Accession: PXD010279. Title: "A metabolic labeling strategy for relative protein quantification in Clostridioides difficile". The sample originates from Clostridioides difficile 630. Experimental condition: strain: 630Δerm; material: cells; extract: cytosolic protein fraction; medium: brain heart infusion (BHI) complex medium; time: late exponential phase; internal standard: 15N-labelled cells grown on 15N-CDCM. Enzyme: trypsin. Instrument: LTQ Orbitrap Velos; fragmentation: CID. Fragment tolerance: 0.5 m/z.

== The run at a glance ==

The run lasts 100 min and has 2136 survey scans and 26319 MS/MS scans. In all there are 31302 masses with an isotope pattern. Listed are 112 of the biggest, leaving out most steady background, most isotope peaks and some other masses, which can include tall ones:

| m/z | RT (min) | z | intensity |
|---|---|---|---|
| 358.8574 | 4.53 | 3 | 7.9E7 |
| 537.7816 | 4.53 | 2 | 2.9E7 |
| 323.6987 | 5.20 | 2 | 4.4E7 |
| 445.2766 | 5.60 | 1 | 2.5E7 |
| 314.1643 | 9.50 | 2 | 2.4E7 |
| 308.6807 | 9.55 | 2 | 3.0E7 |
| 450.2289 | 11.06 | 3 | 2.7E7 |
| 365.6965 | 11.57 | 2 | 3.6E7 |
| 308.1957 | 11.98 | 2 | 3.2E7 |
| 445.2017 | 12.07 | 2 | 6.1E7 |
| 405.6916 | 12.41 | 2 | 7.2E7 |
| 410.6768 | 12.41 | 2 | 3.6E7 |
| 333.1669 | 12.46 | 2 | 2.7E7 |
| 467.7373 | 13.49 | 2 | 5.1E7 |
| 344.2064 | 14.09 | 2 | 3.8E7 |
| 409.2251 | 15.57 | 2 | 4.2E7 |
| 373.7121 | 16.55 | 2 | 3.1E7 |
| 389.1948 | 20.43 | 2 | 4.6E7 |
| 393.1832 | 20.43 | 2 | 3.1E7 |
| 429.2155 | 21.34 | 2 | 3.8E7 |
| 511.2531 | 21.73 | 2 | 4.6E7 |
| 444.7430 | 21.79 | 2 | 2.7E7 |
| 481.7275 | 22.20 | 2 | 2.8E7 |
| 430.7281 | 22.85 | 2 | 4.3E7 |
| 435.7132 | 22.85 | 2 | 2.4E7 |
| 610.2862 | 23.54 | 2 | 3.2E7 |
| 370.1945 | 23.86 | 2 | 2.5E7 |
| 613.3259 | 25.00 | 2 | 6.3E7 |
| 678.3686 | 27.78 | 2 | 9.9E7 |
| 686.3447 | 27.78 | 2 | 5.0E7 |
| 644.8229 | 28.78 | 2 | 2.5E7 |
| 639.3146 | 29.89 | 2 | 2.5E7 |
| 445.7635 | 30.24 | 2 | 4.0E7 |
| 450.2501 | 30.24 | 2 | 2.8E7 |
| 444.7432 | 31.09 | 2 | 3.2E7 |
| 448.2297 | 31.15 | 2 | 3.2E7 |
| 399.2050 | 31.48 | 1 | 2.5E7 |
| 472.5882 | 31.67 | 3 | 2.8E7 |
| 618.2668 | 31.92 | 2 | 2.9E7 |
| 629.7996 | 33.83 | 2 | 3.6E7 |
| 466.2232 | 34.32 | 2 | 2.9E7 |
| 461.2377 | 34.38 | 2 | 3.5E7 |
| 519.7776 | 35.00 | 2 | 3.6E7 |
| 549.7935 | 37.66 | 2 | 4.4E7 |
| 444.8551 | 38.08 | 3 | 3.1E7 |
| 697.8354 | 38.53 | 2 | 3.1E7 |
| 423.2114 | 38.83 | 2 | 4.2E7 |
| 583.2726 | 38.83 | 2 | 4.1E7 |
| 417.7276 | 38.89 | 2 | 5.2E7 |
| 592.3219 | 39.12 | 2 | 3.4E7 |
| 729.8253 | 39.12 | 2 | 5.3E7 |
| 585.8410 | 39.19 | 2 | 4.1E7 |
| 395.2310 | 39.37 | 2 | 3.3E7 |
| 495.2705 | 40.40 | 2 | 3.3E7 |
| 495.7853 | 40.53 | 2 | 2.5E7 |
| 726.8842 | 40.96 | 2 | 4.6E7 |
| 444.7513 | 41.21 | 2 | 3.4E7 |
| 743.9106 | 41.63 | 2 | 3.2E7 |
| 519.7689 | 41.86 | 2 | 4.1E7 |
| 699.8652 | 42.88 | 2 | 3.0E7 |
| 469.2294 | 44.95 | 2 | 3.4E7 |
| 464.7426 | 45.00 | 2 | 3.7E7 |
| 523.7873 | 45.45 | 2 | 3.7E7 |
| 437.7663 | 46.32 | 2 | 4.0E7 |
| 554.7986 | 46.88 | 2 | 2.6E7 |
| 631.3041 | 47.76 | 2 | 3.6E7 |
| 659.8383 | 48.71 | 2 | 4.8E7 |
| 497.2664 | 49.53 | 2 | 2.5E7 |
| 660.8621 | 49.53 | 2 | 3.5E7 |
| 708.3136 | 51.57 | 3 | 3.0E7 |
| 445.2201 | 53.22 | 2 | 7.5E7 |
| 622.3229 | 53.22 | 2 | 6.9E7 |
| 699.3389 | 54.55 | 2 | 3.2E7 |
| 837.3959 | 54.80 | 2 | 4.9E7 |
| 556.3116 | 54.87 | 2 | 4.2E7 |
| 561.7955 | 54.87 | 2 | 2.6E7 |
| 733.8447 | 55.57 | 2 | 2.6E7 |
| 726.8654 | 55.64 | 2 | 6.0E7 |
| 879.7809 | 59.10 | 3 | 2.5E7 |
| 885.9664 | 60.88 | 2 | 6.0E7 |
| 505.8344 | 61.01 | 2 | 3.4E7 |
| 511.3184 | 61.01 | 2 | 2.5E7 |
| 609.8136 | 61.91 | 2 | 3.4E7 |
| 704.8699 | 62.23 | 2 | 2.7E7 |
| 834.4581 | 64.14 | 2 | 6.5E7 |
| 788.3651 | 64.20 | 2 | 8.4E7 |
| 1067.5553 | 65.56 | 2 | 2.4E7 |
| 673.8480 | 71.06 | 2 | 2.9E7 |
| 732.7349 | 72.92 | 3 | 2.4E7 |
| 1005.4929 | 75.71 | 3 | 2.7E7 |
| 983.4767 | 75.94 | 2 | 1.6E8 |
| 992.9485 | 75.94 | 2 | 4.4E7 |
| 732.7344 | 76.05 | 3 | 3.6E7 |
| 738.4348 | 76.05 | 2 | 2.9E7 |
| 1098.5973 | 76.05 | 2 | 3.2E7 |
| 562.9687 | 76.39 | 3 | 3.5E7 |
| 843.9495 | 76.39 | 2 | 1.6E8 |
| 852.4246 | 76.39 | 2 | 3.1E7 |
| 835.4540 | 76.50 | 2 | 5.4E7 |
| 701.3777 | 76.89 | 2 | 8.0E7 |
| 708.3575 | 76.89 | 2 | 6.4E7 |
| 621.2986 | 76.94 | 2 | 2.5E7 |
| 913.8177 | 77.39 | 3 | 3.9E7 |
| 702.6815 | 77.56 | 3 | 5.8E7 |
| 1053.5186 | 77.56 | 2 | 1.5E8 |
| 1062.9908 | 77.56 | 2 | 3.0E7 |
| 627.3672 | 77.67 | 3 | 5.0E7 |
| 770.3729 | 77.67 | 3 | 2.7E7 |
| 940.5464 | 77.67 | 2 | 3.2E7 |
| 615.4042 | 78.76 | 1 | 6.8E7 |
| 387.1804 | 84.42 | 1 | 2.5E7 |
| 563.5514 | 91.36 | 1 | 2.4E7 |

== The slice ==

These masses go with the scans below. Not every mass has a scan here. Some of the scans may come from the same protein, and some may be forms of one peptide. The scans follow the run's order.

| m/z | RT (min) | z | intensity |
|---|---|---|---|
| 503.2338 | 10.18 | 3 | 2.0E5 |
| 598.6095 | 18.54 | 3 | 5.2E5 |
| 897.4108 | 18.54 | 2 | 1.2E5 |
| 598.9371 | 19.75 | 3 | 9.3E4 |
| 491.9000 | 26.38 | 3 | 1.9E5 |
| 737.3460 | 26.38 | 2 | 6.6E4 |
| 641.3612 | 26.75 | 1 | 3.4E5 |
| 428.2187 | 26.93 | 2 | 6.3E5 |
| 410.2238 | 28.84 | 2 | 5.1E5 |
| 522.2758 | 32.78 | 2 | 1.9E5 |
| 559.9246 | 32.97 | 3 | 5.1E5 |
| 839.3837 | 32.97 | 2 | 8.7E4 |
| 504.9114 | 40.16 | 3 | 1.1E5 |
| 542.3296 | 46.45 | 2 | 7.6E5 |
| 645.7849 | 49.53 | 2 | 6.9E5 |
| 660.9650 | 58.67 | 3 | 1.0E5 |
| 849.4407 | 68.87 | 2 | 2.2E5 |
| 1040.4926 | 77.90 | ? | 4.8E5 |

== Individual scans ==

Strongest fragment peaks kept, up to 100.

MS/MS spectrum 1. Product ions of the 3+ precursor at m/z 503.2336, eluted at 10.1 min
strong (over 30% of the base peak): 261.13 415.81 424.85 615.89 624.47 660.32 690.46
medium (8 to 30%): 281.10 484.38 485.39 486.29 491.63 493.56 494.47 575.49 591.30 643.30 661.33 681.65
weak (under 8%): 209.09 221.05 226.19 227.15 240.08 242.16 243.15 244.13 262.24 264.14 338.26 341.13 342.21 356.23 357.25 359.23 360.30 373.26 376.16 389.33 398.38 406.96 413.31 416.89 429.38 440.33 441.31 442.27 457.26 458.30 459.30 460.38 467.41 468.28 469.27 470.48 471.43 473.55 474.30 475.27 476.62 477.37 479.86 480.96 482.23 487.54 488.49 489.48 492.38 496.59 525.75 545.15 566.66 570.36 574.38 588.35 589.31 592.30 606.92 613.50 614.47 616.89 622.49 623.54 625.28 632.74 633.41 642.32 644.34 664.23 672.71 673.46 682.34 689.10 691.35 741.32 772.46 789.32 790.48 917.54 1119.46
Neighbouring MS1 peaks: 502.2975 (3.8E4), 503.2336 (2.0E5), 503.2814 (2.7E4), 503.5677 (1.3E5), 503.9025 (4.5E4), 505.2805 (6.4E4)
Assignments: b2-H2O at 226.19; y2-H2O at 243.15; y2 at 261.13; b3-H2O at 341.13; y6²⁺ at 360.30; y7²⁺ at 424.85; b4 at 458.30; y4 at 477.37; y8²⁺ at 482.23; y9²⁺ at 525.75; y10²⁺ at 575.49; y5 at 591.30; y5 isotope at 592.30; b11²⁺ at 624.47; b6-H2O at 642.32; b6-NH3 at 643.30; b6-NH3 isotope at 644.34; b6 at 660.32; b6 isotope at 661.33; b12²⁺ or y12-H2O²⁺ at 681.65; y12²⁺ at 690.46; b7 at 789.32; b8 at 917.54
Best candidate: KDDVSDEKNTDNK, confident, 99%
From: peptidylprolyl isomerase (prsA, Q185D5)

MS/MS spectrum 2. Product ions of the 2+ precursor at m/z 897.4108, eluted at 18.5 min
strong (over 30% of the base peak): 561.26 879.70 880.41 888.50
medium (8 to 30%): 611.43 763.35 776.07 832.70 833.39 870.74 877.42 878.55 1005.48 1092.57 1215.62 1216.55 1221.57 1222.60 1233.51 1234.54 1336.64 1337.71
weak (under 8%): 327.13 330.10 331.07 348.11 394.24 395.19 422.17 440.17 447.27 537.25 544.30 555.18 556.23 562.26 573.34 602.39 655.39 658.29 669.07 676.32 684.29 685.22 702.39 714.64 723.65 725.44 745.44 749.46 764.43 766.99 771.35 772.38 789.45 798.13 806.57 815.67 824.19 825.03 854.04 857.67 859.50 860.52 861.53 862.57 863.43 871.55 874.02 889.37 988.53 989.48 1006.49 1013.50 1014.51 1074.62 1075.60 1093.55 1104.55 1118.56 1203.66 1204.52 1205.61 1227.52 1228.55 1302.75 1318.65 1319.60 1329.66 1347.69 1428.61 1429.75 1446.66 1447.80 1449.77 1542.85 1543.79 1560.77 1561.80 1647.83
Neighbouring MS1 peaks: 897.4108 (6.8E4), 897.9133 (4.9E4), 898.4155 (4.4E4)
Assignments: b3-H2O at 327.13; y3 at 348.11; b4-H2O at 440.17; y4 at 447.27; y5-NH3 at 544.30; b5-H2O at 555.18; y5 at 561.26; y5 isotope at 562.26; b5 at 573.34; y11²⁺ at 611.43; y6-H2O at 658.29; y6 at 676.32; b6-H2O at 684.29; b6 at 702.39; y7 at 763.35; y7 isotope at 764.43; b7-H2O at 771.35; y14²⁺ at 776.07; b7 at 789.45; y15²⁺ at 833.39; y8 at 877.42; y8 isotope at 878.55; prec-H2O²⁺ at 888.50; y9-NH3 at 988.53; y9 at 1005.48; y9 isotope at 1006.49; b9-H2O at 1013.50; y10-NH3 at 1075.60; y10 at 1092.57; y10 isotope at 1093.55; b10 at 1118.56; b11-H2O at 1215.62; b11-H2O isotope at 1216.55; y11 at 1221.57; y11 isotope at 1222.60; b11 at 1233.51; b11 isotope at 1234.54; y12-H2O at 1318.65; y12 at 1336.64; y12 isotope at 1337.71; b12 at 1347.69; b13-H2O at 1428.61; b13 at 1446.66; b13 isotope at 1447.80; y13 at 1449.77; b14 at 1560.77; b14 isotope at 1561.80
Best candidate: ENTLDESKNSDNVNSK, confident, 99%
From: peptidylprolyl isomerase (prsA, Q185D5)

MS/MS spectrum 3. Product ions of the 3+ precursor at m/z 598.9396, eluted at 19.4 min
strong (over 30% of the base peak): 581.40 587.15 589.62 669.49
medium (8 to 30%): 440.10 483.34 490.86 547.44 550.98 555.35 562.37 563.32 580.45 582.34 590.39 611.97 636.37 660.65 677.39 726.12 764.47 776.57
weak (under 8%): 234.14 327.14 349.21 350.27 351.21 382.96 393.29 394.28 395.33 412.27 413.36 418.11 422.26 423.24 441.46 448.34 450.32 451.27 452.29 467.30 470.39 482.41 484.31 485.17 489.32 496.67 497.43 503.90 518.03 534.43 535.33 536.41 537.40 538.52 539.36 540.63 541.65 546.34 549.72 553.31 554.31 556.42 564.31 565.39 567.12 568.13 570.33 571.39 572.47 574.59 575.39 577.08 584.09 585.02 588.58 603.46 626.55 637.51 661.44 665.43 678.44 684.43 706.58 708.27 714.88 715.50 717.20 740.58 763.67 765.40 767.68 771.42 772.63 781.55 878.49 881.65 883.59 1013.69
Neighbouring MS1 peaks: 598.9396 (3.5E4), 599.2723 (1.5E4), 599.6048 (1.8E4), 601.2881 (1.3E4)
Assignments: y2 at 234.14; y3 at 349.21; y3 isotope at 350.27; y8²⁺ at 440.10; y4 at 448.34; y10²⁺ at 547.44; b10-H2O²⁺ at 550.98; b5-H2O at 555.35; b5-H2O isotope at 556.42; y5 at 562.37; y11²⁺ at 611.97; y12²⁺ at 669.49; y6 at 677.39; y6 isotope at 678.44; y13²⁺ at 726.12; y7 at 764.47; y7 isotope at 765.40; y14²⁺ at 776.57; y8 at 878.49
Best candidate: ENTLDESKNSDNVN[Deamidated]SK, fairly confident, 95%
From: peptidylprolyl isomerase (prsA, Q185D5)

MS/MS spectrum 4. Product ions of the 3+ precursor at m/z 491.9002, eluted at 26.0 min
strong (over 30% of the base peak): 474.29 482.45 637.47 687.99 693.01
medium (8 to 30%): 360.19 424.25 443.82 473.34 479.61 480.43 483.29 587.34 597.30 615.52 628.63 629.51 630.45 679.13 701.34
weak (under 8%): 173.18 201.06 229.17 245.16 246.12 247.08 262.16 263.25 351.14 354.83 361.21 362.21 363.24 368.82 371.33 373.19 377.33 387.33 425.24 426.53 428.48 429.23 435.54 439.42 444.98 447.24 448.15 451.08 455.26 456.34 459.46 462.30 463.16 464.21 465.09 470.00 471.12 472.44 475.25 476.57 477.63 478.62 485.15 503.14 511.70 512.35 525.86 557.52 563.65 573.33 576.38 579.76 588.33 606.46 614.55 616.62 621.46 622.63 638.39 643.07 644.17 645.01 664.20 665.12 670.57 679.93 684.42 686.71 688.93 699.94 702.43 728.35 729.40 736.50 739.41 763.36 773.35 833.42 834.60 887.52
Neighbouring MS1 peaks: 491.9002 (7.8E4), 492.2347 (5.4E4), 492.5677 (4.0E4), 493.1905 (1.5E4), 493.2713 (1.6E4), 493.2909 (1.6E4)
Assignments: a2 at 173.18; b2 at 201.06; y3 at 424.25; y3 isotope at 425.24; b5 at 573.33; y4 at 587.34; y4 isotope at 588.33; y10²⁺ at 637.47; y11²⁺ at 687.99; y5 at 701.34; y5 isotope at 702.43; b7 at 773.35
Best candidate: VTDKEAENYYNK, confident, 99%
From: peptidylprolyl isomerase (prsA, Q185D5)

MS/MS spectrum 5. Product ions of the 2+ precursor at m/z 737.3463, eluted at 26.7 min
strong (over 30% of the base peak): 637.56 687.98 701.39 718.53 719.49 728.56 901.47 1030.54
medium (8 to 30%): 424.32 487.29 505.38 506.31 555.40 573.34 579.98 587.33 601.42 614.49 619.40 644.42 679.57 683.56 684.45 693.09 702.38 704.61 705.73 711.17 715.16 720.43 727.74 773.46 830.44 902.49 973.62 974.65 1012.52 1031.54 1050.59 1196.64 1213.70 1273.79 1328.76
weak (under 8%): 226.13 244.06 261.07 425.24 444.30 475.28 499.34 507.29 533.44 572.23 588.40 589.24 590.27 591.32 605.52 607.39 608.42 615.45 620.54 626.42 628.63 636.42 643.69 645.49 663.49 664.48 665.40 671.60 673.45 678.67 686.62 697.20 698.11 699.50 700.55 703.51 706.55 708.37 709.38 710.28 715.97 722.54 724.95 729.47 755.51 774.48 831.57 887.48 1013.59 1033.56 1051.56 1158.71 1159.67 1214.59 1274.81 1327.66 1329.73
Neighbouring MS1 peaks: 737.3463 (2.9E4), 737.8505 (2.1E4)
The same neutral mass as scan 4, at another charge. Shared peaks include that scan's b5, b7, y3, y4, y5, y10²⁺ and y11²⁺.
Assignments: y2 at 261.07; y3 at 424.32; b4 at 444.30; b5-H2O at 555.40; b5 at 573.34; y9²⁺ at 579.98; y4 at 587.33; y4 isotope at 588.40; b6-H2O at 626.42; y10²⁺ at 637.56; b6 at 644.42; b6 isotope at 645.49; y11²⁺ at 687.98; y5 at 701.39; y5 isotope at 702.38; prec-H2O²⁺ at 728.56; b7-H2O at 755.51; b7 at 773.46; b7 isotope at 774.48; y6 at 830.44; y6 isotope at 831.57; b8 at 887.48; y7 at 901.47; y7 isotope at 902.49; y8-H2O at 1012.52; y8-H2O isotope at 1013.59; y8 at 1030.54; y8 isotope at 1031.54; b9-NH3 at 1033.56; b9 at 1050.59; b9 isotope at 1051.56; y9 at 1158.71; y9 isotope at 1159.67; b10-NH3 at 1196.64; b10 at 1213.70; b10 isotope at 1214.59; b11 at 1327.66
Best candidate: VTDKEAENYYNK, confident, 99%
From: peptidylprolyl isomerase (prsA, Q185D5)

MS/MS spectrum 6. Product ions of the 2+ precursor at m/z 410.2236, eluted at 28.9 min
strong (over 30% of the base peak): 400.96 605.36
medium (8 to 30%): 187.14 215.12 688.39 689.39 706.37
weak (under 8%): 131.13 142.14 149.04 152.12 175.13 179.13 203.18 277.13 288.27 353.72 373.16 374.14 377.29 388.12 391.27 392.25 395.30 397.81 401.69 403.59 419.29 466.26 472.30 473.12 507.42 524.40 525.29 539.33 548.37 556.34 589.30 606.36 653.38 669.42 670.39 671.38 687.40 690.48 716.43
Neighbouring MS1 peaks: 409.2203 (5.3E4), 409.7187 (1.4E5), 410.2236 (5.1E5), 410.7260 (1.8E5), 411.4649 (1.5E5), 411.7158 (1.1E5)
Assignments: a2 at 187.14; b2 at 215.12; a4 at 373.16; prec-H2O²⁺ at 400.96; y3 at 419.29; y5 at 605.36; y5 isotope at 606.36; y6-H2O at 688.39; y6 at 706.37
Best candidate: ITGEMLR, confident, 99%
From: peptidylprolyl isomerase (prsA, Q185D5)

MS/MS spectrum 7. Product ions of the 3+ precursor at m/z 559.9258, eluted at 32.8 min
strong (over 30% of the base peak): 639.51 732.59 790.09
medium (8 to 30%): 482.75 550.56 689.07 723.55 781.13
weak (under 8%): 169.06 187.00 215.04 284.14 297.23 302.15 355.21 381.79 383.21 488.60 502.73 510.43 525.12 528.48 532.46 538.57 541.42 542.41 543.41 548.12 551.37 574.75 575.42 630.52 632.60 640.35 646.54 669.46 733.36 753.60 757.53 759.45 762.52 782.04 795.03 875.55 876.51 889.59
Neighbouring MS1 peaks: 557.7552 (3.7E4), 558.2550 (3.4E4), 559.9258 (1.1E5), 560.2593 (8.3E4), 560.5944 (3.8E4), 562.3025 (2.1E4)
Assignments: b2 at 215.04; b4-H2O at 383.21; y12-H2O³⁺ at 482.75; b10-NH3²⁺ at 550.56; y10-H2O²⁺ at 630.52; y10²⁺ at 639.51; y11²⁺ at 689.07; y12-H2O²⁺ at 723.55; y12²⁺ at 732.59; y13-H2O²⁺ at 781.13; y13²⁺ at 790.09
Best candidate: VDSVEEQESIYHDK, confident, 99%
From: DUF3866 family protein (CD630_12190, Q18B83)

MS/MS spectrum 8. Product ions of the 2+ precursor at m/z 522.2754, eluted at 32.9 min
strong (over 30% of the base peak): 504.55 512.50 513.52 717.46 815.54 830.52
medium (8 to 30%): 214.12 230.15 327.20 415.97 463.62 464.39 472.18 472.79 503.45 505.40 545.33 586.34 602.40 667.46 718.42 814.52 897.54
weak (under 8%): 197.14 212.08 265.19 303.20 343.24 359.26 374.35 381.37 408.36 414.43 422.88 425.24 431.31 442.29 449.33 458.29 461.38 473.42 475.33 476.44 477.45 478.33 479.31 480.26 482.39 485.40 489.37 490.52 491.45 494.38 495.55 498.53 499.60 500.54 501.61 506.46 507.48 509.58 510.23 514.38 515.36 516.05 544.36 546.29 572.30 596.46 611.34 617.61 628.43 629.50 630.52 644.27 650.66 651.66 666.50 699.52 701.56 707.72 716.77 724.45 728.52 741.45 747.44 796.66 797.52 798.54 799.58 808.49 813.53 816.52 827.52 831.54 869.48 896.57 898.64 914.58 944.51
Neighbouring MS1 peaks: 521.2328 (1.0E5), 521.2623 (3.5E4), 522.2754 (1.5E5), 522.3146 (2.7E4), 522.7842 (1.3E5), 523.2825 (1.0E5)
Assignments: b2-NH3 at 197.14; b2 at 214.12; y2 at 303.20; b3 at 327.20; y7²⁺ at 415.97; b4-NH3 at 425.24; b4 at 442.29; y8²⁺ at 472.79; y4 at 545.33; y4 isotope at 546.29; y5 at 602.40; b6-NH3 at 611.34; y6 at 717.46; y6 isotope at 718.42; b7 at 741.45; y7 at 830.52; y7 isotope at 831.54; b8 at 869.48; y8 at 944.51
Best candidate: VNIN[Deamidated]GEIQR, confident, 99%
From: DUF3866 family protein (CD630_12190, Q18B83)

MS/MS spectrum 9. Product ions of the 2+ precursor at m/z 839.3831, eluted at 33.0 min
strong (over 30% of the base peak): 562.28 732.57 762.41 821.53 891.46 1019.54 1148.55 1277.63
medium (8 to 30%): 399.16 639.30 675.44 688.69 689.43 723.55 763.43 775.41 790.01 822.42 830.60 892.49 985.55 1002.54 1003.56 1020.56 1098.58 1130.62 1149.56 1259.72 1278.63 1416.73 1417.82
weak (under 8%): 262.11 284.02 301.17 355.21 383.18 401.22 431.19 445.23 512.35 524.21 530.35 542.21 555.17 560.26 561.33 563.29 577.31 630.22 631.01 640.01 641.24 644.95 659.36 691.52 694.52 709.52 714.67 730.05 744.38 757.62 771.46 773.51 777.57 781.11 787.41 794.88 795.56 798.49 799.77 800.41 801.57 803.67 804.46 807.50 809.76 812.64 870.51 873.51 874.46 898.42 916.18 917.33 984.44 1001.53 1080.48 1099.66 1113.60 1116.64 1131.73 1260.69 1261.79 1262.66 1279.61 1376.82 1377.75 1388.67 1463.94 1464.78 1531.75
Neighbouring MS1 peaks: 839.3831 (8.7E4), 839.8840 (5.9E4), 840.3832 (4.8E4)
The same neutral mass as scan 7, in a different charge state and at about the same time. Shared peaks include that scan's y10²⁺, y12²⁺ and y13²⁺.
Assignments: y2 at 262.11; b4-H2O at 383.18; y3 at 399.16; b4 at 401.22; b5-H2O at 512.35; b5 at 530.35; y4 at 562.28; y4 isotope at 563.29; y10²⁺ at 639.30; b6-H2O at 641.24; b6 at 659.36; y5 at 675.44; y12-H2O²⁺ at 723.55; y12²⁺ at 732.57; y6-H2O at 744.38; y6 at 762.41; y6 isotope at 763.43; b7 at 787.41; y13²⁺ at 790.01; prec-H2O²⁺ at 830.60; y7-H2O at 873.51; y7 at 891.46; y7 isotope at 892.49; b8-H2O at 898.42; b9-H2O at 985.55; y8-H2O at 1001.53; y8-NH3 at 1002.54; y8 at 1019.54; y8 isotope at 1020.56; b10-H2O at 1098.58; b10 at 1116.64; y9-H2O at 1130.62; y9-H2O isotope at 1131.73; y9 at 1148.55; y9 isotope at 1149.56; y10 at 1277.63; y10 isotope at 1278.63; b11 at 1279.61; y11 at 1376.82; y11 isotope at 1377.75; a12 at 1388.67; b12 at 1416.73; b12 isotope at 1417.82; b13 at 1531.75
Best candidate: VDSVEEQESIYHDK, confident, 99%
From: DUF3866 family protein (CD630_12190, Q18B83)

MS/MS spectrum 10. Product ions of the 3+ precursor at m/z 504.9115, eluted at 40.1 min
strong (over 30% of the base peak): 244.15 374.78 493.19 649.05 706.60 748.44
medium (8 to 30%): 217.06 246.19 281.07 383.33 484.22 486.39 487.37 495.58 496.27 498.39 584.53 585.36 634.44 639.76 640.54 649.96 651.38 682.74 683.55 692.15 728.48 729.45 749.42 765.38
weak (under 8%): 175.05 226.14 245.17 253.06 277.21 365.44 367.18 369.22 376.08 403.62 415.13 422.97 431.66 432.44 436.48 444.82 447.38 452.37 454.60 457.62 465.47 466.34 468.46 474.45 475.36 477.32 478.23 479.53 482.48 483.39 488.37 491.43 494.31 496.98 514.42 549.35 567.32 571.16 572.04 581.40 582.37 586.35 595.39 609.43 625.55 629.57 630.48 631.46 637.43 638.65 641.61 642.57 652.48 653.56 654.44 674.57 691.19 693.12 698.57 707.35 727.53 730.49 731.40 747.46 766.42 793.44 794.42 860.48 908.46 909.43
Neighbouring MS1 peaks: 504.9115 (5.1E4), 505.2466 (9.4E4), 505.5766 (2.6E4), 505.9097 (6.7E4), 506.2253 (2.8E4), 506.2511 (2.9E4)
Assignments: b2 at 217.06; y2 at 246.19; y6²⁺ at 374.78; b6²⁺ at 383.33; y4-H2O at 486.39; b8-H2O²⁺ at 496.27; y9²⁺ at 584.53; b10²⁺ at 634.44; y10²⁺ at 649.05; y5 at 651.38; y5 isotope at 652.48; y11²⁺ at 706.60; y6 at 748.44; y6 isotope at 749.42; b6 at 765.38; b6 isotope at 766.42
Best candidate: TDEKYQPFEEVK, confident, 99%
From: peptidylprolyl isomerase (prsA, Q185D5)

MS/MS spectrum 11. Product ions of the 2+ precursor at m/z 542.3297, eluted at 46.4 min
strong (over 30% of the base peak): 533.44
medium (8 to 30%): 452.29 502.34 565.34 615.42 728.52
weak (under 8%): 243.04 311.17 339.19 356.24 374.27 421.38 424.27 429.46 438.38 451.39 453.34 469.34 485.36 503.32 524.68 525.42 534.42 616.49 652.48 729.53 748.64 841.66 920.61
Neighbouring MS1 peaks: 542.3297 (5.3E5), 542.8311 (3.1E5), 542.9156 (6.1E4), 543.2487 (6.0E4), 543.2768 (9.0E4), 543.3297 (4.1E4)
Assignments: b3-NH3 at 339.19; y3 at 374.27; b4-NH3 at 452.29; b4-NH3 isotope at 453.34; b4 at 469.34; y4 at 502.34; y4 isotope at 503.32; prec-H2O²⁺ at 533.44; b5-NH3 at 565.34; y5 at 615.42; y5 isotope at 616.49; y6 at 728.52; y6 isotope at 729.53; y7 at 841.66; b8-NH3 at 920.61
Best candidate: QNLLIQNLK, confident, 99%
From: peptidylprolyl isomerase (prsA, Q185D5)

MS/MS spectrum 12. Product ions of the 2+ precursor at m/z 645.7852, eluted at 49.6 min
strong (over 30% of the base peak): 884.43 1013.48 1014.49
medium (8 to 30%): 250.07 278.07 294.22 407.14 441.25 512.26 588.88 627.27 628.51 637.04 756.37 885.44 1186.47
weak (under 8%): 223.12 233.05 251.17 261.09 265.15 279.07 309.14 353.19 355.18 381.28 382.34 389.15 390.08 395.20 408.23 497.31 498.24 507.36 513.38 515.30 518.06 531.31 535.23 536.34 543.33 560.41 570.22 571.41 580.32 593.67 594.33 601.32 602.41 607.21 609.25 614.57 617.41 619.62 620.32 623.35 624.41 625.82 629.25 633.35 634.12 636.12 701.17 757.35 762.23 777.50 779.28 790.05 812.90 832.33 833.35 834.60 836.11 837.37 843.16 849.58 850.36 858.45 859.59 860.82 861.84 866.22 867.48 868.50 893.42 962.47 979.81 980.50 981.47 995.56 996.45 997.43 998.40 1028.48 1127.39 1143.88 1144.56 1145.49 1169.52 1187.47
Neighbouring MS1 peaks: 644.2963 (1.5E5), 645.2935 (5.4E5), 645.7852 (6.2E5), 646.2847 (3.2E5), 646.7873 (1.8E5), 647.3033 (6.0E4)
Assignments: a2 at 250.07; b2-NH3 at 261.09; b2 at 278.07; y2 at 294.22; b3-H2O at 389.15; b3-NH3 at 390.08; b3 at 407.14; b3 isotope at 408.23; y3 at 441.25; y4 at 512.26; y4 isotope at 513.38; b4 at 535.23; b4 isotope at 536.34; y9²⁺ at 588.88; y5-H2O at 623.35; prec-H2O²⁺ at 637.04; y6 at 756.37; y6 isotope at 757.35; b6-NH3 at 762.23; b6 at 779.28; b7-H2O at 832.33; b7-NH3 at 833.35; b7 at 850.36; y7-NH3 at 867.48; y7-NH3 isotope at 868.50; y7 at 884.43; y7 isotope at 885.44; b8 at 997.43; b8 isotope at 998.40; y8 at 1013.48; y8 isotope at 1014.49; b9-NH3 at 1127.39; b9 at 1144.56; b9 isotope at 1145.49
Best candidate: NYEQDEAFFK, confident, 99%
From: DUF3866 family protein (CD630_12190, Q18B83)

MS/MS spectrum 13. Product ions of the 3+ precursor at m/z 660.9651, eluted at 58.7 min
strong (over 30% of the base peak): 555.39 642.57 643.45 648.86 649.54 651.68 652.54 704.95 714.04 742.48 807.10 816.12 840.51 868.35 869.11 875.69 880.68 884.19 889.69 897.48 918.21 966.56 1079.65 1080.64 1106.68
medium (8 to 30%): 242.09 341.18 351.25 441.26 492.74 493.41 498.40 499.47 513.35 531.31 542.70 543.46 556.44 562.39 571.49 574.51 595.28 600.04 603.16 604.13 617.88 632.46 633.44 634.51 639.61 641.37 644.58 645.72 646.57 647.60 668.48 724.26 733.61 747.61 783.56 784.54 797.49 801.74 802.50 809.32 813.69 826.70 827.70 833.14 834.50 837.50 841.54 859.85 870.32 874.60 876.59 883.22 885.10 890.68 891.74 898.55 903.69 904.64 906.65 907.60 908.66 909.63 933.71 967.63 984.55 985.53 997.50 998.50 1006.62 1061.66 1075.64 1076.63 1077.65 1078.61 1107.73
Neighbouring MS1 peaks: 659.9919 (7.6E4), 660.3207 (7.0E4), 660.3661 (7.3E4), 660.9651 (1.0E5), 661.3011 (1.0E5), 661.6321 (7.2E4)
Assignments: y3 at 351.25; y10²⁺ at 492.74; y4 at 498.40; b10²⁺ at 542.70; y5 at 555.39; y5 isotope at 556.44; b11²⁺ at 571.49; b12²⁺ at 600.04; y6 at 668.48; b14²⁺ at 714.04; b15²⁺ at 742.48; y7 at 783.56; y7 isotope at 784.54; b7 at 797.49; b16²⁺ at 816.12; y8 at 840.51; y8 isotope at 841.54; b8 at 868.35; b17²⁺ at 889.69; y9 at 897.48; y9 isotope at 898.55; b18²⁺ at 918.21; y10 at 984.55; y10 isotope at 985.53; b9 at 997.50; b9 isotope at 998.50
Best candidate: KYSEDSSAESGGDLGFFGK, confident, 99%
From: peptidylprolyl isomerase (prsA, Q185D5)

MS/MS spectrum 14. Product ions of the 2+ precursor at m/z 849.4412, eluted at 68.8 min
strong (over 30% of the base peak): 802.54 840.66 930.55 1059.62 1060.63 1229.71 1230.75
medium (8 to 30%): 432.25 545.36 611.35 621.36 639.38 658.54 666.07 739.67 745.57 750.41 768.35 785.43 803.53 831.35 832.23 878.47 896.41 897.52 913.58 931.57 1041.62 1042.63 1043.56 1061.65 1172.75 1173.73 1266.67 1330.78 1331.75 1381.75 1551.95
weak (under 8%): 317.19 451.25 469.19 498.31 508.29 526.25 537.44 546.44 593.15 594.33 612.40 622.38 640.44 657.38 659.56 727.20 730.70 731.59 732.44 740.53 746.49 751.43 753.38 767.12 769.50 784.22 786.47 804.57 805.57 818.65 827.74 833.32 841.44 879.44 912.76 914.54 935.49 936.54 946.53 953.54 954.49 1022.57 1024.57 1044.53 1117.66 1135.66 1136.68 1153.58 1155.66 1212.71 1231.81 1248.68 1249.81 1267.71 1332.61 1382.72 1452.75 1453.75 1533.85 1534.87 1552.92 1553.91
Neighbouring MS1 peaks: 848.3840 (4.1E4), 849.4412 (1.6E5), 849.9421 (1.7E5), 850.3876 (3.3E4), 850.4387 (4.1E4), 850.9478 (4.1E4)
Assignments: y3 at 317.19; y4 at 432.25; b4-H2O at 451.25; b4 at 469.19; a5 at 498.31; b5-H2O at 508.29; b5 at 526.25; y5 at 545.36; y5 isotope at 546.44; a6 at 611.35; b6-H2O at 621.36; b6 at 639.38; y6 at 658.54; y6 isotope at 659.56; y13²⁺ at 666.07; y14²⁺ at 739.67; y7 at 745.57; y7 isotope at 746.49; b7-H2O at 750.41; b7 at 768.35; b7 isotope at 769.50; y8-NH3 at 785.43; y8-NH3 isotope at 786.47; y8 at 802.54; y8 isotope at 803.53; prec-H2O²⁺ at 840.66; b8-H2O at 878.47; b8 at 896.41; b8 isotope at 897.52; y9-NH3 at 913.58; y9-NH3 isotope at 914.54; y9 at 930.55; y9 isotope at 931.57; b9-H2O at 935.49; b9-NH3 at 936.54; b9 at 953.54; b9 isotope at 954.49; b10-H2O at 1022.57; y10-H2O at 1041.62; y10 at 1059.62; y10 isotope at 1060.63; b11-H2O at 1135.66; b11 at 1153.58; y11-NH3 at 1155.66; y11 at 1172.75; y11 isotope at 1173.73; y12-NH3 at 1212.71; y12 at 1229.71; y12 isotope at 1230.75; b12-H2O at 1248.68; b12 at 1266.67; b12 isotope at 1267.71; y13 at 1330.78; y13 isotope at 1331.75; b13 at 1381.75; b13 isotope at 1382.72; b14 at 1452.75; b14 isotope at 1453.75; b15-H2O at 1533.85; b15 at 1551.95; b15 isotope at 1552.92
Best candidate: YGFTGIEQGSILDAVK, confident, 99%
From: DUF3866 family protein (CD630_12190, Q18B83)

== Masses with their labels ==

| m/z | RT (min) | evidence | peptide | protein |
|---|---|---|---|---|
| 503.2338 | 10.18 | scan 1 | KDDVSDEKNTDNK | prsA |
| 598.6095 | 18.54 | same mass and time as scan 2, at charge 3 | ENTLDESKNSDNVNSK | prsA |
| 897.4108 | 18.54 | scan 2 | ENTLDESKNSDNVNSK | prsA |
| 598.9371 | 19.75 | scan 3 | ENTLDESKNSDNVN[Deamidated]SK | prsA |
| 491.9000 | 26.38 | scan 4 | VTDKEAENYYNK | prsA |
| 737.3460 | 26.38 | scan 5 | VTDKEAENYYNK | prsA |
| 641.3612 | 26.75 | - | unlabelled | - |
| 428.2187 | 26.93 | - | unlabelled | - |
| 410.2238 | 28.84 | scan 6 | ITGEMLR | prsA |
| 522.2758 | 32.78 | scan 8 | VNIN[Deamidated]GEIQR | DUF3866 family protein (Q18B83) |
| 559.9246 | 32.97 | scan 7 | VDSVEEQESIYHDK | DUF3866 family protein (Q18B83) |
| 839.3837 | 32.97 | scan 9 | VDSVEEQESIYHDK | DUF3866 family protein (Q18B83) |
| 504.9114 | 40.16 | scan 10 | TDEKYQPFEEVK | prsA |
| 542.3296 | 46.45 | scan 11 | QNLLIQNLK | prsA |
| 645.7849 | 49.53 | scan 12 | NYEQDEAFFK | DUF3866 family protein (Q18B83) |
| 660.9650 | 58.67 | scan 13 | KYSEDSSAESGGDLGFFGK | prsA |
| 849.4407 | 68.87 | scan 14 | YGFTGIEQGSILDAVK | DUF3866 family protein (Q18B83) |
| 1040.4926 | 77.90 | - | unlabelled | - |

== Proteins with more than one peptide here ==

- Scans 1, 2, 3, 4, 5, 6, 10, 11 and 13: 7 peptides of peptidylprolyl isomerase (prsA, Q185D5). These scans cover residues 9-37, 99-105, 211-222, 278-296, 332-343 and 355-363 of its 380 residues.
- Scans 7, 8, 9, 12 and 14: 4 peptides of DUF3866 family protein (CD630_12190, Q18B83). These scans cover residues 24-32, 97-110, 224-239 and 334-343 of its 355 residues.